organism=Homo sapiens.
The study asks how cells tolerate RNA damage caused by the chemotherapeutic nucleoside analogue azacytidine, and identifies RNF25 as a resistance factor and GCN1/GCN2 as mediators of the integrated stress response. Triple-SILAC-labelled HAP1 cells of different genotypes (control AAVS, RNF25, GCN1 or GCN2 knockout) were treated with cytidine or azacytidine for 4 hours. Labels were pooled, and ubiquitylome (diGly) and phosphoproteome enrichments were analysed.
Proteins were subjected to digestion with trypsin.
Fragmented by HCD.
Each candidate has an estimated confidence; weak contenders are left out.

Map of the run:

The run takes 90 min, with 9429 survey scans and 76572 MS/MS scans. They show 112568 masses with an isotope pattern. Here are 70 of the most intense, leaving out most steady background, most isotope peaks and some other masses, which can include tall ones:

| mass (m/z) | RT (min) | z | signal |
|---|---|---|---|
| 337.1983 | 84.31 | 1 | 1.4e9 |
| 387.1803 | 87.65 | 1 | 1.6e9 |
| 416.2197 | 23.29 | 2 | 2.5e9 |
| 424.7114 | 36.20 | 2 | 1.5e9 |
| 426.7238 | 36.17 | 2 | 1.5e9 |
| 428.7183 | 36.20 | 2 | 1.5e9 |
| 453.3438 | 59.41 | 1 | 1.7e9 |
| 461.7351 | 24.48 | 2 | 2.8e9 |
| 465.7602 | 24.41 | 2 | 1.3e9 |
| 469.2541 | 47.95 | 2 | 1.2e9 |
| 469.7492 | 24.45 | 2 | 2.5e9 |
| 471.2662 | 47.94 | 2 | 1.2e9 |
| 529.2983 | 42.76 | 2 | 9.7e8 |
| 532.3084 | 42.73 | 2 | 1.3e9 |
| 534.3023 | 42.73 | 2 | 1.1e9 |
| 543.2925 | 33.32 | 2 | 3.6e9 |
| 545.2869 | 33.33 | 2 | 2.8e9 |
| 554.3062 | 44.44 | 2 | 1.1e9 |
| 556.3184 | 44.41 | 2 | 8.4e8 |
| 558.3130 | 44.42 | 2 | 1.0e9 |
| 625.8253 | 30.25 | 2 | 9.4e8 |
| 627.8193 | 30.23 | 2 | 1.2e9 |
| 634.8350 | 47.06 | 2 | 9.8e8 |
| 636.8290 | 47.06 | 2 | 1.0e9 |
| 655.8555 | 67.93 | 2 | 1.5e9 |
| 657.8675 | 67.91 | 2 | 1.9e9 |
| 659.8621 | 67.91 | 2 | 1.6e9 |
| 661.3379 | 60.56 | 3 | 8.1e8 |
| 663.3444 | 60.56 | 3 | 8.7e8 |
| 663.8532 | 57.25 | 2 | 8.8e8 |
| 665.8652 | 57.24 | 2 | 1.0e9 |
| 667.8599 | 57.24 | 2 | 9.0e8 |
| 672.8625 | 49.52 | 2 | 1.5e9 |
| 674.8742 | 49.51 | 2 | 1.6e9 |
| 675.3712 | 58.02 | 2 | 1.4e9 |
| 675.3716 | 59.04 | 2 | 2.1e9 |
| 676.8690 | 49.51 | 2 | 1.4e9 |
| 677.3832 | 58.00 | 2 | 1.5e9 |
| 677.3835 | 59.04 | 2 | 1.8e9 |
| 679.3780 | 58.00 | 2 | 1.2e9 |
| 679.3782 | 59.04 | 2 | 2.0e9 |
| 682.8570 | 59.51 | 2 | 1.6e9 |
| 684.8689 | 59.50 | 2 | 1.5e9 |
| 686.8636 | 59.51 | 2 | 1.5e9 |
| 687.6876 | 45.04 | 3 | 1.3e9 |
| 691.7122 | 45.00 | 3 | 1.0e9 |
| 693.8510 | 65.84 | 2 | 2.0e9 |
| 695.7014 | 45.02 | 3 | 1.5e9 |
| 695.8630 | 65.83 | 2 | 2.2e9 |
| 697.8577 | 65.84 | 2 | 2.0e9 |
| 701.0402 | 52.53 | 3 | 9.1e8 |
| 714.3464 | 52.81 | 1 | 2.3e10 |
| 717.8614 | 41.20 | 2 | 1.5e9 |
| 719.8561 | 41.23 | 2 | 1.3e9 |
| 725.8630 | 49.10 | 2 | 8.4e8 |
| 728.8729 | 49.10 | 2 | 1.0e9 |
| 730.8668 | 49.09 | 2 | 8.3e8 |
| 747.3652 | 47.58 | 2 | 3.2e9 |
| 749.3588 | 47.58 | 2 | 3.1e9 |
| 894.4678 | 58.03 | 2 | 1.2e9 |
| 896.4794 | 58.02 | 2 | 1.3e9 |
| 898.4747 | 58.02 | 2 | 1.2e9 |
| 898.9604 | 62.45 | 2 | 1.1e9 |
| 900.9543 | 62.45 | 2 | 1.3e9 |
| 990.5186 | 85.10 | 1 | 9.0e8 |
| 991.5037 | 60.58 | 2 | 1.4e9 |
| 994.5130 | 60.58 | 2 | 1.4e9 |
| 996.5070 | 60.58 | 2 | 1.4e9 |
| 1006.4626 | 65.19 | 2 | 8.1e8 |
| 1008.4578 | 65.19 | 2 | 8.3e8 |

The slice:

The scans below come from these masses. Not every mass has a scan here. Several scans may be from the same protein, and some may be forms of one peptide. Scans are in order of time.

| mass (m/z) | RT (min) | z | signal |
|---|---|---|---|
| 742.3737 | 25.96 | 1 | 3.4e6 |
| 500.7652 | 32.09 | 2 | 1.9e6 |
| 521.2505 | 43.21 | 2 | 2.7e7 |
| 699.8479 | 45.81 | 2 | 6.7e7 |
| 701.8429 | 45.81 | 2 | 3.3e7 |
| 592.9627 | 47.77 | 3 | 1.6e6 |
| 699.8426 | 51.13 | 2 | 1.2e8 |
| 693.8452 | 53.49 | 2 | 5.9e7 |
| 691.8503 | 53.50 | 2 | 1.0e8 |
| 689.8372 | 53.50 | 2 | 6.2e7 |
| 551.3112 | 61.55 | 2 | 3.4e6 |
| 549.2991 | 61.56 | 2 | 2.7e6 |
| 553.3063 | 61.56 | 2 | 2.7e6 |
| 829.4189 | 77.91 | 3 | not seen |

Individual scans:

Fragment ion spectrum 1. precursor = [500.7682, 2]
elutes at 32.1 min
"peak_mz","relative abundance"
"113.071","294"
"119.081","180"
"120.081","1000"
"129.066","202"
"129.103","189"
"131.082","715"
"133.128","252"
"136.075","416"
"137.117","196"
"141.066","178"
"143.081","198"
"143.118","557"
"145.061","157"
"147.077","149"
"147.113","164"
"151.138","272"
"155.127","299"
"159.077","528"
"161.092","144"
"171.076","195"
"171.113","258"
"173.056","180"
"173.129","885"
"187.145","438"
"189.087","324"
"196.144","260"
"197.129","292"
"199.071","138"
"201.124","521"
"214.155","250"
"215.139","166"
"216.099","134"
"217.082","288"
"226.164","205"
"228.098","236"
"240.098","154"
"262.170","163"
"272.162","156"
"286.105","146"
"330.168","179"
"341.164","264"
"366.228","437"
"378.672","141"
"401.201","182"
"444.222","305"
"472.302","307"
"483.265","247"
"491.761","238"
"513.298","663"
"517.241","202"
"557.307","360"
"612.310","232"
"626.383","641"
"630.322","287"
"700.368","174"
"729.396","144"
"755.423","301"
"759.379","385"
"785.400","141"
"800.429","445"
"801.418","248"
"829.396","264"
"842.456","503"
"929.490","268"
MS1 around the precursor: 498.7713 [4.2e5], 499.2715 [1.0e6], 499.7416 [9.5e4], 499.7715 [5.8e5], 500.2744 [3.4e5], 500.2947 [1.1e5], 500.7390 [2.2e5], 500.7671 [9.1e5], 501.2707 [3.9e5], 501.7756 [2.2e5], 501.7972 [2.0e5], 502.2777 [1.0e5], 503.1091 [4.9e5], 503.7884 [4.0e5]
Suggested sequence: ASSELFSQK(+4) (firm)
Fragment assignments: y1+ = 151.138, y3+ = 366.228, y4+ = 513.298, y5+ = 626.383, y6+ = 755.423, y7+ = 842.456, y8+ = 929.490, b2+ = 159.077, y1-H2O+ = 133.128, y2-NH3+ = 262.170, b2-H2O+ = 141.066, b3-H2O+ = 228.098, a2+ = 131.082, precursor-H2O++ = 491.761, internal SEL = 330.168, imm F = 120.081

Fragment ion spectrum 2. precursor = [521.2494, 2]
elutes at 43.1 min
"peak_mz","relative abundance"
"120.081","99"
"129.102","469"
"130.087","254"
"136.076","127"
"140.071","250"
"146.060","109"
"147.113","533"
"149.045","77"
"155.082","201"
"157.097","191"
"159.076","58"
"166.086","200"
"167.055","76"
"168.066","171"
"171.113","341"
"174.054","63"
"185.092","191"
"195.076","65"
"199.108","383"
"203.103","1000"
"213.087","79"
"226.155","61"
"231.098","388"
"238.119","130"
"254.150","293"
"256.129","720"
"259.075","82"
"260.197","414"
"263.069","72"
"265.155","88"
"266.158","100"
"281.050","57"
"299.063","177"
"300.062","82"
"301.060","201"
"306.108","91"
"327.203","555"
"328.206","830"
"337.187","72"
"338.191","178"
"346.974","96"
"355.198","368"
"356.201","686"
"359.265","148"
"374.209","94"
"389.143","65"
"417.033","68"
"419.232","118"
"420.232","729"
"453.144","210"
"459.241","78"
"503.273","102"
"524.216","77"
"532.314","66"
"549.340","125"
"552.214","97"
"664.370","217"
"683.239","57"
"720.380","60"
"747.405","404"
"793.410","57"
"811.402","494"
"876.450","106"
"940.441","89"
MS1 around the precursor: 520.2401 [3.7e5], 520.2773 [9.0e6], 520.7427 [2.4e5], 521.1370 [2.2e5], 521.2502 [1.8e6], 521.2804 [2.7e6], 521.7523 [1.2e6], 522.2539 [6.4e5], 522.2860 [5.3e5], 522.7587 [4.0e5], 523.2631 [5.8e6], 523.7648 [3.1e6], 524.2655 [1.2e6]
Suggested sequence: unidentified

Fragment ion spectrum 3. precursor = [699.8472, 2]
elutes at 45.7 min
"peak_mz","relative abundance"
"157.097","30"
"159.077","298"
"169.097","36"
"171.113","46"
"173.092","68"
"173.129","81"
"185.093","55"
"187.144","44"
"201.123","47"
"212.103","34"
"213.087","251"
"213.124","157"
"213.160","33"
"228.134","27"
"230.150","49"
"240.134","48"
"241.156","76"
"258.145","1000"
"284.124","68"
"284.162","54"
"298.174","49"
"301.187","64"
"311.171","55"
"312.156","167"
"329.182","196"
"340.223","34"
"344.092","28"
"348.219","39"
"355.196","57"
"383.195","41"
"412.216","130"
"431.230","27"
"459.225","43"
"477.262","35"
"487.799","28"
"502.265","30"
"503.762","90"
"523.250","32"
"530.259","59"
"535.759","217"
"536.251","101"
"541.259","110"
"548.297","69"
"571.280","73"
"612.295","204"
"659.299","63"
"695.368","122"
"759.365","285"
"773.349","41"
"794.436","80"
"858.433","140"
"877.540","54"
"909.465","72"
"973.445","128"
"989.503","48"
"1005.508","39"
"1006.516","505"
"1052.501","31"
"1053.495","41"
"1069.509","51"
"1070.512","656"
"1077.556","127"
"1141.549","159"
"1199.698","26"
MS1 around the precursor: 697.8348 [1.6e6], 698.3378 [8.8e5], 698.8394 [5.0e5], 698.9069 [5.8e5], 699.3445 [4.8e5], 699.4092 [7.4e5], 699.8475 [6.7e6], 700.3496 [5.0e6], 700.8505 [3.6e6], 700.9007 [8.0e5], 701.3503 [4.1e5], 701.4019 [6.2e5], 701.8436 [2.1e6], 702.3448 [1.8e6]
Suggested sequence: TGVAPDVFAENM(ox)K(+4) (firm)
Fragment assignments: y2+ = 298.174, y3+ = 412.216, y5+ = 612.295, y6+ = 759.365, y9+ = 1070.512, y9++ = 535.759, y10+ = 1141.549, y10++ = 571.280, b2+ = 159.077, b3+ = 258.145, b4+ = 329.182, b6+ = 541.259, b9+ = 858.433, y3-CH4SO+ = 348.219, y4-CH4SO+ = 477.262, y5-CH4SO+ = 548.297, y6-CH4SO+ = 695.368, y7-CH4SO+ = 794.436, y8-CH4SO+ = 909.465, y9-CH4SO+ = 1006.516, y9-H2O+ = 1052.501, y9-NH3+ = 1053.495, y9-CH4SO++ = 503.762, y10-CH4SO+ = 1077.556, b3-H2O+ = 240.134, b4-H2O+ = 311.171, b6-H2O+ = 523.250, a3+ = 230.150, a4+ = 301.187, internal GV = 157.097, internal AP = 169.097, internal VA = 171.113, internal PD-CO = 185.093, internal PD = 213.087, internal GVA = 228.134, internal APD = 284.124, internal PDV = 312.156, internal VAPD = 383.195, internal PDVF = 459.225, internal PDVFA = 530.259, internal PDVFAE = 659.299

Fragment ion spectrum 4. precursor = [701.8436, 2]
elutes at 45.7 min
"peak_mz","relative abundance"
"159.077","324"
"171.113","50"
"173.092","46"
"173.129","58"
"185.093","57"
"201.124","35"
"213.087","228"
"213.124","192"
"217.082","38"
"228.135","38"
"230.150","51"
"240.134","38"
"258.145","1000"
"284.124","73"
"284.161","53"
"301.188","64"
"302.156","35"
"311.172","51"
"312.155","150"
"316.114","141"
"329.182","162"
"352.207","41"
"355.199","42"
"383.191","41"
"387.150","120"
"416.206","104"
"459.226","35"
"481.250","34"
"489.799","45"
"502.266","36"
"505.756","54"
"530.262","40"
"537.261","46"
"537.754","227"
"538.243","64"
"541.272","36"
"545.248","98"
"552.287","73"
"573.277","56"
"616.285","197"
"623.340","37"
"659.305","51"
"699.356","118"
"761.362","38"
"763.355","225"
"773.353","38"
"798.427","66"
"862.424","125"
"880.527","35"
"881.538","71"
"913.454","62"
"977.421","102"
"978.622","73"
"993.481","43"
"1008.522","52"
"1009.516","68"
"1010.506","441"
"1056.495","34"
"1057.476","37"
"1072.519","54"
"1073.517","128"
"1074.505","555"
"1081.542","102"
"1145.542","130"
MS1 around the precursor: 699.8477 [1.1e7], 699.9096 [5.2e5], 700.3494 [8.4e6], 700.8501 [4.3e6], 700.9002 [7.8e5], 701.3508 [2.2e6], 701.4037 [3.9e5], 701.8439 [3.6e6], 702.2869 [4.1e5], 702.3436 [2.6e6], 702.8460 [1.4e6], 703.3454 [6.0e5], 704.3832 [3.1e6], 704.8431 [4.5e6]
Relative to scan 3, the neutral mass is about 3.99 Da heavier. Recurring here: scan 3's b2+, b3+ and b4+. Moved by the same mass, divided by the ion's charge: that scan's y3+ to 416.206, y5+ to 616.285, y6+ to 763.355, y9+ to 1074.505, y9++ to 537.754.
Suggested sequence: TGVAPDVFAENM(ox)K(+8) (firm)
Fragment assignments: y3+ = 416.206, y4+ = 545.248, y5+ = 616.285, y6+ = 763.355, y7+ = 862.424, y9+ = 1074.505, y9++ = 537.754, y10+ = 1145.542, y10++ = 573.277, b2+ = 159.077, b3+ = 258.145, b4+ = 329.182, y3-CH4SO+ = 352.207, y4-CH4SO+ = 481.250, y5-CH4SO+ = 552.287, y6-CH4SO+ = 699.356, y7-CH4SO+ = 798.427, y8-CH4SO+ = 913.454, y9-CH4SO+ = 1010.506, y9-H2O+ = 1056.495, y9-NH3+ = 1057.476, y9-CH4SO++ = 505.756, y10-CH4SO+ = 1081.542, y10-CH4SO++ = 541.272, b3-H2O+ = 240.134, b4-H2O+ = 311.172, a3+ = 230.150, a4+ = 301.188, internal VA = 171.113, internal PD-CO = 185.093, internal PD = 213.087, internal GVA = 228.135, internal APD = 284.124, internal PDV = 312.155, internal VAPD = 383.191, internal PDVF = 459.226, internal PDVFA = 530.262, internal PDVFAE = 659.305

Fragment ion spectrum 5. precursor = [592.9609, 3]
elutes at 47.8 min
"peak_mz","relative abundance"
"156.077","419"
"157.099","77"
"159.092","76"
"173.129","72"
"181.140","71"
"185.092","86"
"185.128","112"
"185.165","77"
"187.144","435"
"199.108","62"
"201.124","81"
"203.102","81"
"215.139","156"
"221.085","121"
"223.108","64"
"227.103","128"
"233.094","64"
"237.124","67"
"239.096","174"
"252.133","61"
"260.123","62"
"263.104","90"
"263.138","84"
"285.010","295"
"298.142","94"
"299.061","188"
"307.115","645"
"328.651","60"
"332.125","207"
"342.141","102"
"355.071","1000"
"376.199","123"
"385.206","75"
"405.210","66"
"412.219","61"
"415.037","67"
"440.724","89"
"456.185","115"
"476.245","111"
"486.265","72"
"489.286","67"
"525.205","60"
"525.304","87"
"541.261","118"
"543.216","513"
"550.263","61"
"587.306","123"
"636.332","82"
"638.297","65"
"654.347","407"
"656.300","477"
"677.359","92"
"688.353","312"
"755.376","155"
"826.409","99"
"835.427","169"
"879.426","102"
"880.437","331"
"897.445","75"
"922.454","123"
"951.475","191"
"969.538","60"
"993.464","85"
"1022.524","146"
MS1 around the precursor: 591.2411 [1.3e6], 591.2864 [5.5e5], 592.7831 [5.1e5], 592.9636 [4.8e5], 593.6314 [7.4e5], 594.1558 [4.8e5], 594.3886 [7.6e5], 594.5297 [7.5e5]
Suggested sequence: LPATAAEPEAAVISNGEH (firm)
Fragment assignments: y1+ = 156.077, y3+ = 342.141, y4+ = 456.185, y5+ = 543.216, y6+ = 656.300, y6++ = 328.651, y7+ = 755.376, y8+ = 826.409, y9+ = 897.445, b6+ = 525.304, b7+ = 654.347, b9+ = 880.437, b10+ = 951.475, b11+ = 1022.524, y5-H2O+ = 525.205, y5-H2O++ = 263.104, y6-H2O+ = 638.297, y9-H2O+ = 879.426, b7-H2O+ = 636.332, internal AEP = 298.142, internal PATAA = 412.219, internal PATAAE = 541.261

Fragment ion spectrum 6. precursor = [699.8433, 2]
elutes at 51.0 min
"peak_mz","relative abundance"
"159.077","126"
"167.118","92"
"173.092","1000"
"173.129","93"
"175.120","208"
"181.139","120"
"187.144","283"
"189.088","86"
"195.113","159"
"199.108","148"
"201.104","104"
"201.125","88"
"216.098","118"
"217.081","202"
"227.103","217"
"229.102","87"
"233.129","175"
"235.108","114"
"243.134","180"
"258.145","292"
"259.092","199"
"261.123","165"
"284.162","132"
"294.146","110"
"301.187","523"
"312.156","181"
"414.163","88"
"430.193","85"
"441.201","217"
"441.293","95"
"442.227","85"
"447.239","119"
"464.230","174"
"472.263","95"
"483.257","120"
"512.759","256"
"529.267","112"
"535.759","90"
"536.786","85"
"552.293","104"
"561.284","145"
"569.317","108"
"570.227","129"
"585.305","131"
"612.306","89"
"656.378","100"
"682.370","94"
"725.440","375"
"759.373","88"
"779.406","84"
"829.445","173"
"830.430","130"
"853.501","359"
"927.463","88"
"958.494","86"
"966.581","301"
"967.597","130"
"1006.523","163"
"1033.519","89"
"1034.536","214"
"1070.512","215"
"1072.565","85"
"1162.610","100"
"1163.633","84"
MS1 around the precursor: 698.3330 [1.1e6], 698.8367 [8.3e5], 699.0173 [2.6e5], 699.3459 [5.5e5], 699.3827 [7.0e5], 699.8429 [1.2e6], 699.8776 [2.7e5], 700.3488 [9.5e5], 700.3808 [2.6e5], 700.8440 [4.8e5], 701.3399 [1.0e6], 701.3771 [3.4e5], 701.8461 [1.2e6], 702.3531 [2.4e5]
Suggested sequence: TGVAPDVFAENM(ox)K(+4) (tentative)
Fragment assignments: y5+ = 612.306, y6+ = 759.373, y9+ = 1070.512, y9++ = 535.759, b2+ = 159.077, b3+ = 258.145, y9-CH4SO+ = 1006.523

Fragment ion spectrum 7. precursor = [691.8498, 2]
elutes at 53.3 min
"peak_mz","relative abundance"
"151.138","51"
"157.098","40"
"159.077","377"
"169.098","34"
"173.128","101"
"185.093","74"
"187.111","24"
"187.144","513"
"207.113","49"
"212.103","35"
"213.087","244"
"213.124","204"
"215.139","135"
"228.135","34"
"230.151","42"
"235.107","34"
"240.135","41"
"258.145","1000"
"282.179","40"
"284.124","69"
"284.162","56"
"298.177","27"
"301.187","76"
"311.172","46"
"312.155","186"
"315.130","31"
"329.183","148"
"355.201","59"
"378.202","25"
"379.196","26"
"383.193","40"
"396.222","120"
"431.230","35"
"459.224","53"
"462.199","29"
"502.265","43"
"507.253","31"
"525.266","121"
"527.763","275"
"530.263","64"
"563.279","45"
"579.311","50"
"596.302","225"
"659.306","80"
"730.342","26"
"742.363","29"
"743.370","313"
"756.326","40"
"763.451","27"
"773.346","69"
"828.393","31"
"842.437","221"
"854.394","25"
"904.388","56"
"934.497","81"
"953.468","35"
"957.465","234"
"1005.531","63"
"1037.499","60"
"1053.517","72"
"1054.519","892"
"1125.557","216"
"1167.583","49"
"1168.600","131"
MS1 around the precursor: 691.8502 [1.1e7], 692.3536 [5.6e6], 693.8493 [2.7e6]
Compared with scan 3, the neutral mass is about 15.99 Da lighter. Recurring here: scan 3's b2+, b3+ and b4+. Moved by the same mass: scan 3's y2+ to 282.179, y3+ to 396.222, y5+ to 596.302, y6+ to 743.370, y9+ to 1054.519.
Suggested sequence: TGVAPDVFAENMK(+4) (firm)
Fragment assignments: y1+ = 151.138, y2+ = 282.179, y3+ = 396.222, y4+ = 525.266, y5+ = 596.302, y6+ = 743.370, y7+ = 842.437, y8+ = 957.465, y9+ = 1054.519, y9++ = 527.763, y10+ = 1125.557, y10++ = 563.279, b2+ = 159.077, b3+ = 258.145, b4+ = 329.183, y3-NH3+ = 379.196, y4-H2O+ = 507.253, y9-NH3+ = 1037.499, b3-H2O+ = 240.135, b4-H2O+ = 311.172, a3+ = 230.151, a4+ = 301.187, internal GV = 157.098, internal AP = 169.098, internal PD-CO = 185.093, internal PD = 213.087, internal GVA = 228.135, internal APD = 284.124, internal PDV = 312.155, internal AEN = 315.130, internal VAPD = 383.193, internal PDVF = 459.224, internal FAEN = 462.199, internal PDVFA = 530.263, internal PDVFAE = 659.306

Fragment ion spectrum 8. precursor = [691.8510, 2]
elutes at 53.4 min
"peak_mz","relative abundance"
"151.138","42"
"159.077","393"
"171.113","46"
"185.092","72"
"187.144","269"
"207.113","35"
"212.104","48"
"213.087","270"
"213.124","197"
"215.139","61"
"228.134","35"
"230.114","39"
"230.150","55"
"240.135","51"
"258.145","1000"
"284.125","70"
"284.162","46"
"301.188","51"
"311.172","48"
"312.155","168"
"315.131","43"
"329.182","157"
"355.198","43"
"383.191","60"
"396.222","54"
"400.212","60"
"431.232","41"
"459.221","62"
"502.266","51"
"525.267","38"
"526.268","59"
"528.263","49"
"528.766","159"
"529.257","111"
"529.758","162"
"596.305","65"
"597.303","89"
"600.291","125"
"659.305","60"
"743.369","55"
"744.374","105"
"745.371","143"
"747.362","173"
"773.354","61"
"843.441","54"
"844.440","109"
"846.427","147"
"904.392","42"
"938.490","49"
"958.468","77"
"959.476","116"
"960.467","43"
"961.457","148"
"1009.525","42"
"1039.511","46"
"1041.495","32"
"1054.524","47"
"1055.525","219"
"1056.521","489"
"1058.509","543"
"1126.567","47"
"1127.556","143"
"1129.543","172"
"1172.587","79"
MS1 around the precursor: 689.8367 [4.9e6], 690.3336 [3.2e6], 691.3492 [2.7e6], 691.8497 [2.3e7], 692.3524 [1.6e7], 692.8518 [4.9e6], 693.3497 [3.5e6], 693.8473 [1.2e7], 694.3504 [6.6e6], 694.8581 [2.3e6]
The same precursor as scan 7 and at about the same time. Shared peaks include scan 7's b3+, b4+, y1+, y3+, y4+, y5+, y6+ and y9+.
Suggested sequence: TGVAPDVFAENMK(+4) (firm)
Fragment assignments: y1+ = 151.138, y3+ = 396.222, y4+ = 525.267, y5+ = 596.305, y6+ = 743.369, y9+ = 1054.524, b2+ = 159.077, b3+ = 258.145, b4+ = 329.182, b3-H2O+ = 240.135, b4-H2O+ = 311.172, a3+ = 230.150, a4+ = 301.188, internal GVA = 228.134, internal APD = 284.125, internal PDV = 312.155, internal AEN = 315.131, internal VAPD = 383.191, internal PDVF = 459.221, internal PDVFAE = 659.305

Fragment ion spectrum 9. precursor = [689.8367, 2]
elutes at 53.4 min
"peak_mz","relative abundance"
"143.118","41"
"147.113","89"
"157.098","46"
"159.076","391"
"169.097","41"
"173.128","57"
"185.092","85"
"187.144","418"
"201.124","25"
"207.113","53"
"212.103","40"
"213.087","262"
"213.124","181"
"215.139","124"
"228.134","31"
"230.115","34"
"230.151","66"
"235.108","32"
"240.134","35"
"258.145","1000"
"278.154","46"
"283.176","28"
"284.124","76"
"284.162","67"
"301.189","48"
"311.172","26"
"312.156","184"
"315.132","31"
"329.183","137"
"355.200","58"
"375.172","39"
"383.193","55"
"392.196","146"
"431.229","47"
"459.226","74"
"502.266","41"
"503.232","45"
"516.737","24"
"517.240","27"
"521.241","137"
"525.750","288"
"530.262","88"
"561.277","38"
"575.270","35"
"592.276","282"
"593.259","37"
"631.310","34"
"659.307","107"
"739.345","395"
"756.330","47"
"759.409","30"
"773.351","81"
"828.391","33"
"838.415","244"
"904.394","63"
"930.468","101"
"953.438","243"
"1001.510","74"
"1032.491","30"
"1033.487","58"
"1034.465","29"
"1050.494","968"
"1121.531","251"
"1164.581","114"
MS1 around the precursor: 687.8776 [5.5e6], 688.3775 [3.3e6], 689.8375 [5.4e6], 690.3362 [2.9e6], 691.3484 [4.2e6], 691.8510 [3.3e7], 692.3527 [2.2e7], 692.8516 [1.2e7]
Compared with scan 7, this peptide measures about 4.03 Da lighter. The peaks in common include scan 7's b2+, b3+ and b4+. Shifted by that mass: that scan's y1+ to 147.113, y2+ to 278.154, y3+ to 392.196, y4+ to 521.241, y5+ to 592.276.
Suggested sequence: TGVAPDVFAENMK (firm)
Fragment assignments: y1+ = 147.113, y2+ = 278.154, y3+ = 392.196, y4+ = 521.241, y5+ = 592.276, y6+ = 739.345, y7+ = 838.415, y8+ = 953.438, y9+ = 1050.494, y9++ = 525.750, y10+ = 1121.531, b2+ = 159.076, b3+ = 258.145, b4+ = 329.183, y3-NH3+ = 375.172, y4-H2O+ = 503.232, y9-H2O+ = 1032.491, y9-NH3++ = 517.240, b3-H2O+ = 240.134, b4-H2O+ = 311.172, a3+ = 230.151, a4+ = 301.189, internal GV = 157.098, internal AP = 169.097, internal PD-CO = 185.092, internal PD = 213.087, internal GVA = 228.134, internal APD = 284.124, internal PDV = 312.156, internal AEN = 315.132, internal VAPD = 383.193, internal PDVF = 459.226, internal PDVFA = 530.262, internal PDVFAE = 659.307

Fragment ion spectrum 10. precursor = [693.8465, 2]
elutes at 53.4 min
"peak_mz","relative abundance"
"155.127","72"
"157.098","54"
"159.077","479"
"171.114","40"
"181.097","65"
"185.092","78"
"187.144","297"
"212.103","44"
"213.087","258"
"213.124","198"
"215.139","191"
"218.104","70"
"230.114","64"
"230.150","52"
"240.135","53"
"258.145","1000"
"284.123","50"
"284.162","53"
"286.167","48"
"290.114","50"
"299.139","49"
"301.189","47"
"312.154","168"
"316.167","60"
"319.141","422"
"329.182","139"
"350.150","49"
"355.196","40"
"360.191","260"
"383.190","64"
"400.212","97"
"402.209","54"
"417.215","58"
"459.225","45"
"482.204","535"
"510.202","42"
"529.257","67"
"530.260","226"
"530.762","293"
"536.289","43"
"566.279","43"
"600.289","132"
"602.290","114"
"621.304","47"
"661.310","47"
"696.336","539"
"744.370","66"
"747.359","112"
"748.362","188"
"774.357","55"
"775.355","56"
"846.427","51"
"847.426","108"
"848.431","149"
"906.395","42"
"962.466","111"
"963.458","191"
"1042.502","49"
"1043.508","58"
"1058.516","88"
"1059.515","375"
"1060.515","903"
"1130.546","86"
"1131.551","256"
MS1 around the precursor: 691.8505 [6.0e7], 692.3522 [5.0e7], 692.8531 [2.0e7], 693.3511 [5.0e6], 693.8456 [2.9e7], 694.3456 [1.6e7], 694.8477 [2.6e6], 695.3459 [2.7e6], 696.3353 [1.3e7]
Compared with scan 9, the neutral mass is about 8.02 Da heavier. The peaks in common include that scan's b2+, b3+ and b4+. Shifted by that mass: that scan's y1+ to 155.127, y2+ to 286.167, y3+ to 400.212, y4+ to 529.257, y5+ to 600.289.
Suggested sequence: TGVAPDVFAENMK(+8) (firm)
Fragment assignments: y1+ = 155.127, y2+ = 286.167, y3+ = 400.212, y4+ = 529.257, y5+ = 600.289, y6+ = 747.359, y7+ = 846.427, y9+ = 1058.516, b2+ = 159.077, b3+ = 258.145, b4+ = 329.182, y3-NH3+ = 383.190, b3-H2O+ = 240.135, a3+ = 230.150, a4+ = 301.189, internal APD = 284.123, internal PDV = 312.154, internal PDVF = 459.225, internal PDVFA = 530.260

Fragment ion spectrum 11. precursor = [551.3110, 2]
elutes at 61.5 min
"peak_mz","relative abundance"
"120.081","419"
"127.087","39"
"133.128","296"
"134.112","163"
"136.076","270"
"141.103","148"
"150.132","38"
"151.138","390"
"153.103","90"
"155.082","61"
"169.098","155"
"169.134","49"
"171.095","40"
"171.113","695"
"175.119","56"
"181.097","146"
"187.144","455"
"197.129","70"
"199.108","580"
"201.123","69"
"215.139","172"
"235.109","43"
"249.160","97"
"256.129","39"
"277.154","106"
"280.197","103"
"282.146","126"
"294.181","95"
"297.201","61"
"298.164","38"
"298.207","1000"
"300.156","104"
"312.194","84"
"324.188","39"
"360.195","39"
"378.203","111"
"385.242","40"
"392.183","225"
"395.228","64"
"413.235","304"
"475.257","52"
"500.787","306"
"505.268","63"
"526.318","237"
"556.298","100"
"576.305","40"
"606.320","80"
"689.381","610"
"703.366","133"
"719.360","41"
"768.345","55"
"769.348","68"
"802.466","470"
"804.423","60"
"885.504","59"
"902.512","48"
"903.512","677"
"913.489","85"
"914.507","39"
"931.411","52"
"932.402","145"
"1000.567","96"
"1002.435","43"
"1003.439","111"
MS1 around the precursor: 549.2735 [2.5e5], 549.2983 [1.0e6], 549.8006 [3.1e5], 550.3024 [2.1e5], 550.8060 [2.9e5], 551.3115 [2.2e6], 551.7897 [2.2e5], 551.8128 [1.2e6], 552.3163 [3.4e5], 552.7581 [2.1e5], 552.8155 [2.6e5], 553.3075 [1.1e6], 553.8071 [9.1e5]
Suggested sequence: TPTLYLDFK(+4) (firm)
Fragment assignments: y1+ = 151.138, y2+ = 298.207, y4+ = 526.318, y6+ = 802.466, y7+ = 903.512, y8+ = 1000.567, y8++ = 500.787, b2+ = 199.108, b3+ = 300.156, b5+ = 576.305, b6+ = 689.381, b7+ = 804.423, y1-H2O+ = 133.128, y1-NH3+ = 134.112, y2-H2O+ = 280.197, y7-H2O+ = 885.504, b2-H2O+ = 181.097, b3-H2O+ = 282.146, b4-H2O+ = 395.228, a2+ = 171.113, internal TL-CO = 187.144, internal TL-H2O = 197.129, internal TL = 215.139, internal LY-CO = 249.160, internal LY = 277.154, internal PTL-H2O = 294.181, internal PTL = 312.194, internal TLY-H2O = 360.195, internal TLY = 378.203, internal YLD = 392.183, internal PTLY = 475.257, internal LYLD = 505.268, internal PTLYLD = 703.366, imm F = 120.081, imm Y = 136.076

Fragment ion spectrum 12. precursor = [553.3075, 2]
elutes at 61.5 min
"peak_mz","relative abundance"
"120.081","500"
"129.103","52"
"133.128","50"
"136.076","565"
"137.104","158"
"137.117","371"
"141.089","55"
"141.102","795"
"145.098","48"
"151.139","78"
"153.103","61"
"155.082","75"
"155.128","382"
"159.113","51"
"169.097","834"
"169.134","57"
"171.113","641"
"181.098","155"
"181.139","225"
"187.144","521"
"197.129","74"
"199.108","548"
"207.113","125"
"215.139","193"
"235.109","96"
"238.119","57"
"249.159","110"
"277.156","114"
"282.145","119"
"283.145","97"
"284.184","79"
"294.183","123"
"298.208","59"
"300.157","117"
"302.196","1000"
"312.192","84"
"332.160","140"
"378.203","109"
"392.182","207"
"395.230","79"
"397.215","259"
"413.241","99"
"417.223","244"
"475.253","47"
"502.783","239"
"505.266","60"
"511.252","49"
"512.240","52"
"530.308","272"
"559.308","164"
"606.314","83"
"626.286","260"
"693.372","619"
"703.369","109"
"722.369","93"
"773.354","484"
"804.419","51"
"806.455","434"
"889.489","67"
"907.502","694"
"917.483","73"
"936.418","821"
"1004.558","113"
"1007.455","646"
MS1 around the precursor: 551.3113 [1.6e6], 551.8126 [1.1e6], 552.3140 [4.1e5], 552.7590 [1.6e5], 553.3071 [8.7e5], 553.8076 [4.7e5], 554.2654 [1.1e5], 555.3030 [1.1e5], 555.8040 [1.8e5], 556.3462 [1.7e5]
Compared with scan 11, the neutral mass is about 3.99 Da heavier. The peaks in common include that scan's b2+, b3+ and b7+. Shifted by that mass: that scan's y1+ to 155.128, y2+ to 302.196, y4+ to 530.308, y6+ to 806.455, y7+ to 907.502.
Suggested sequence: TPTLYLDFK(+8) (firm)
Fragment assignments: y1+ = 155.128, y2+ = 302.196, y3+ = 417.223, y4+ = 530.308, y5+ = 693.372, y6+ = 806.455, y7+ = 907.502, y8+ = 1004.558, y8++ = 502.783, b2+ = 199.108, b3+ = 300.157, b4+ = 413.241, b7+ = 804.419, y1-H2O+ = 137.117, y2-H2O+ = 284.184, y7-H2O+ = 889.489, b2-H2O+ = 181.098, b3-H2O+ = 282.145, b4-H2O+ = 395.230, a2+ = 171.113, internal TL-CO = 187.144, internal TL-H2O = 197.129, internal TL = 215.139, internal LY-CO = 249.159, internal LY = 277.156, internal PTL-H2O = 294.183, internal PTL = 312.192, internal TLY = 378.203, internal YLD = 392.182, internal LYLD = 505.266, internal PTLYLD = 703.369, imm F = 120.081, imm Y = 136.076

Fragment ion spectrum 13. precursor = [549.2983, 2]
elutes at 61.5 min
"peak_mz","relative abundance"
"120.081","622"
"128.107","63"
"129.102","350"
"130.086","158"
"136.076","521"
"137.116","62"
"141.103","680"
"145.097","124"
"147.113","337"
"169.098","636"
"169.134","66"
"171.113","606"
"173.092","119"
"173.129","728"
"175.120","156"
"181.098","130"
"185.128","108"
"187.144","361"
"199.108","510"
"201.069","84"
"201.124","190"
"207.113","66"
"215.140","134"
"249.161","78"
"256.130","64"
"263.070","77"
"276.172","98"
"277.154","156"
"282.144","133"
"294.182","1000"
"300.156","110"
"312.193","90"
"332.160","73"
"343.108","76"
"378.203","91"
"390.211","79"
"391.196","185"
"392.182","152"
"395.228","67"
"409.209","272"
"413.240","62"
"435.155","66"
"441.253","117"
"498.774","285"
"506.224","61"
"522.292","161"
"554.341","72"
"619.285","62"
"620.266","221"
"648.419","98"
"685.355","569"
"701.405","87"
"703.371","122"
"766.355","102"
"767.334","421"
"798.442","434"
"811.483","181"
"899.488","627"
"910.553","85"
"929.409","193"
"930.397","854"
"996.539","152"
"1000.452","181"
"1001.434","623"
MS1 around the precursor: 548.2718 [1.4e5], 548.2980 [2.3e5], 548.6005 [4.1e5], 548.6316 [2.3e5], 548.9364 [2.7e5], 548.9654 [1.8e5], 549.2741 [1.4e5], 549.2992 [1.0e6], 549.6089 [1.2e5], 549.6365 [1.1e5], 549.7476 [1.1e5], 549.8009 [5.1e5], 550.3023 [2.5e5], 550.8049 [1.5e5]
Compared with scan 11, the neutral mass is about 4.03 Da lighter. The peaks in common include scan 11's b2+ and b3+. Shifted by that mass: that scan's y1+ to 147.113, y2+ to 294.182, y4+ to 522.292, y6+ to 798.442, y7+ to 899.488.
Suggested sequence: TPTLYLDFK (firm)
Fragment assignments: y1+ = 147.113, y2+ = 294.182, y3+ = 409.209, y4+ = 522.292, y5+ = 685.355, y6+ = 798.442, y7+ = 899.488, y8+ = 996.539, y8++ = 498.774, b2+ = 199.108, b3+ = 300.156, b4+ = 413.240, y1-H2O+ = 129.102, y1-NH3+ = 130.086, y2-H2O+ = 276.172, y2-NH3+ = 277.154, y3-H2O+ = 391.196, y3-NH3+ = 392.182, b2-H2O+ = 181.098, b3-H2O+ = 282.144, b4-H2O+ = 395.228, a2+ = 171.113, internal TL-CO = 187.144, internal TL = 215.140, internal PTL = 312.193, internal TLY = 378.203, internal PTLYLD = 703.371, imm F = 120.081, imm Y = 136.076

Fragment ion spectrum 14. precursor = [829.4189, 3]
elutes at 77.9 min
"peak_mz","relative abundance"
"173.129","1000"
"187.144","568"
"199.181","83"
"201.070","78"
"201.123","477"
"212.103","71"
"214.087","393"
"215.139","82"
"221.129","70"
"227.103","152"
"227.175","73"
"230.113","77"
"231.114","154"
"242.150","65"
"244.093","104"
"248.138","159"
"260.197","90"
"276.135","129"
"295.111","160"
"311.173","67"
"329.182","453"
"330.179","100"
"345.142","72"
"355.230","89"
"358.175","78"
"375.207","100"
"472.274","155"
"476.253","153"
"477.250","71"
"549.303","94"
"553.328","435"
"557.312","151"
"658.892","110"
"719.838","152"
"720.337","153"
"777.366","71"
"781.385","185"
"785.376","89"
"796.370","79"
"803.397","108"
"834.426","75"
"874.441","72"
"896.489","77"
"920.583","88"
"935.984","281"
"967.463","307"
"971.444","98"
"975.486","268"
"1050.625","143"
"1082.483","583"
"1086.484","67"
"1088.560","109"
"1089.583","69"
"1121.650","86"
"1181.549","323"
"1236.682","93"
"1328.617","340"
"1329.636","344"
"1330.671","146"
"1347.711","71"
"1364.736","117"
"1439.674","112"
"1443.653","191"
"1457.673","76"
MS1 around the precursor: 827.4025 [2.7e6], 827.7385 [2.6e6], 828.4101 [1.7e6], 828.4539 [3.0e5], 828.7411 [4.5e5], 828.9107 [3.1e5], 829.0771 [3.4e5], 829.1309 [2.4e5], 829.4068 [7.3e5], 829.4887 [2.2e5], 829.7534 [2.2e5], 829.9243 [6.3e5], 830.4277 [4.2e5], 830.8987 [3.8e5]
Suggested sequence: VTQDATPGSALDK[+114.0429]ITASLC[+125.0477]DLK (good)
Fragment assignments: y2+ = 260.197, y6+ = 803.397, y7+ = 874.441, y8+ = 975.486, y9+ = 1088.560, y16++ = 935.984, b2+ = 201.123, b3+ = 329.182, b3-H2O+ = 311.173, a2+ = 173.129, internal TQD = 345.142

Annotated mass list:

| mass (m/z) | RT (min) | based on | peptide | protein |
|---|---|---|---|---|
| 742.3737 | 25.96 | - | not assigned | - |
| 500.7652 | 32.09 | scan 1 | ASSELFSQK(+4) | HMGCS1 |
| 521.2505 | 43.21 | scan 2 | not assigned | - |
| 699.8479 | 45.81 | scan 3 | TGVAPDVFAENM(ox)K(+4) | HMGCS1 |
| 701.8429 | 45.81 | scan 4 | TGVAPDVFAENM(ox)K(+8) | HMGCS1 |
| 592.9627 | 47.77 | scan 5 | LPATAAEPEAAVISNGEH | HMGCS1 |
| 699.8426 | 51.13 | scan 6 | TGVAPDVFAENM(ox)K(+4) (only a guess) | HMGCS1, if the peptide is right |
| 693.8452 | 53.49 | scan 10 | TGVAPDVFAENMK(+8) | HMGCS1 |
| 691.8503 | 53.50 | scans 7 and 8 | TGVAPDVFAENMK(+4) | HMGCS1 |
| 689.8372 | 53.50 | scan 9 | TGVAPDVFAENMK | HMGCS1 |
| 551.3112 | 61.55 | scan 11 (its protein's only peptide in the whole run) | TPTLYLDFK(+4) | PIR (rests on one peptide) |
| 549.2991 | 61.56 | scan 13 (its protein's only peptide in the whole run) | TPTLYLDFK | PIR (rests on one peptide) |
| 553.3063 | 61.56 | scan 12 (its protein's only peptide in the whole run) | TPTLYLDFK(+8) | PIR (rests on one peptide) |
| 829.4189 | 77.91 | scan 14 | VTQDATPGSALDK[+114.0429]ITASLC[+125.0477]DLK | HMGCS1 |

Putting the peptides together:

- Scans 1, 3, 4, 5, 7, 8, 9, 10 and 14: 4 peptides of Hydroxymethylglutaryl-CoA synthase, cytoplasmic (HMGCS1, Q01581). These scans cover residues 322-330, 388-409, 416-428 and 503-520 of its 520 residues. Scan 6 may belong here too.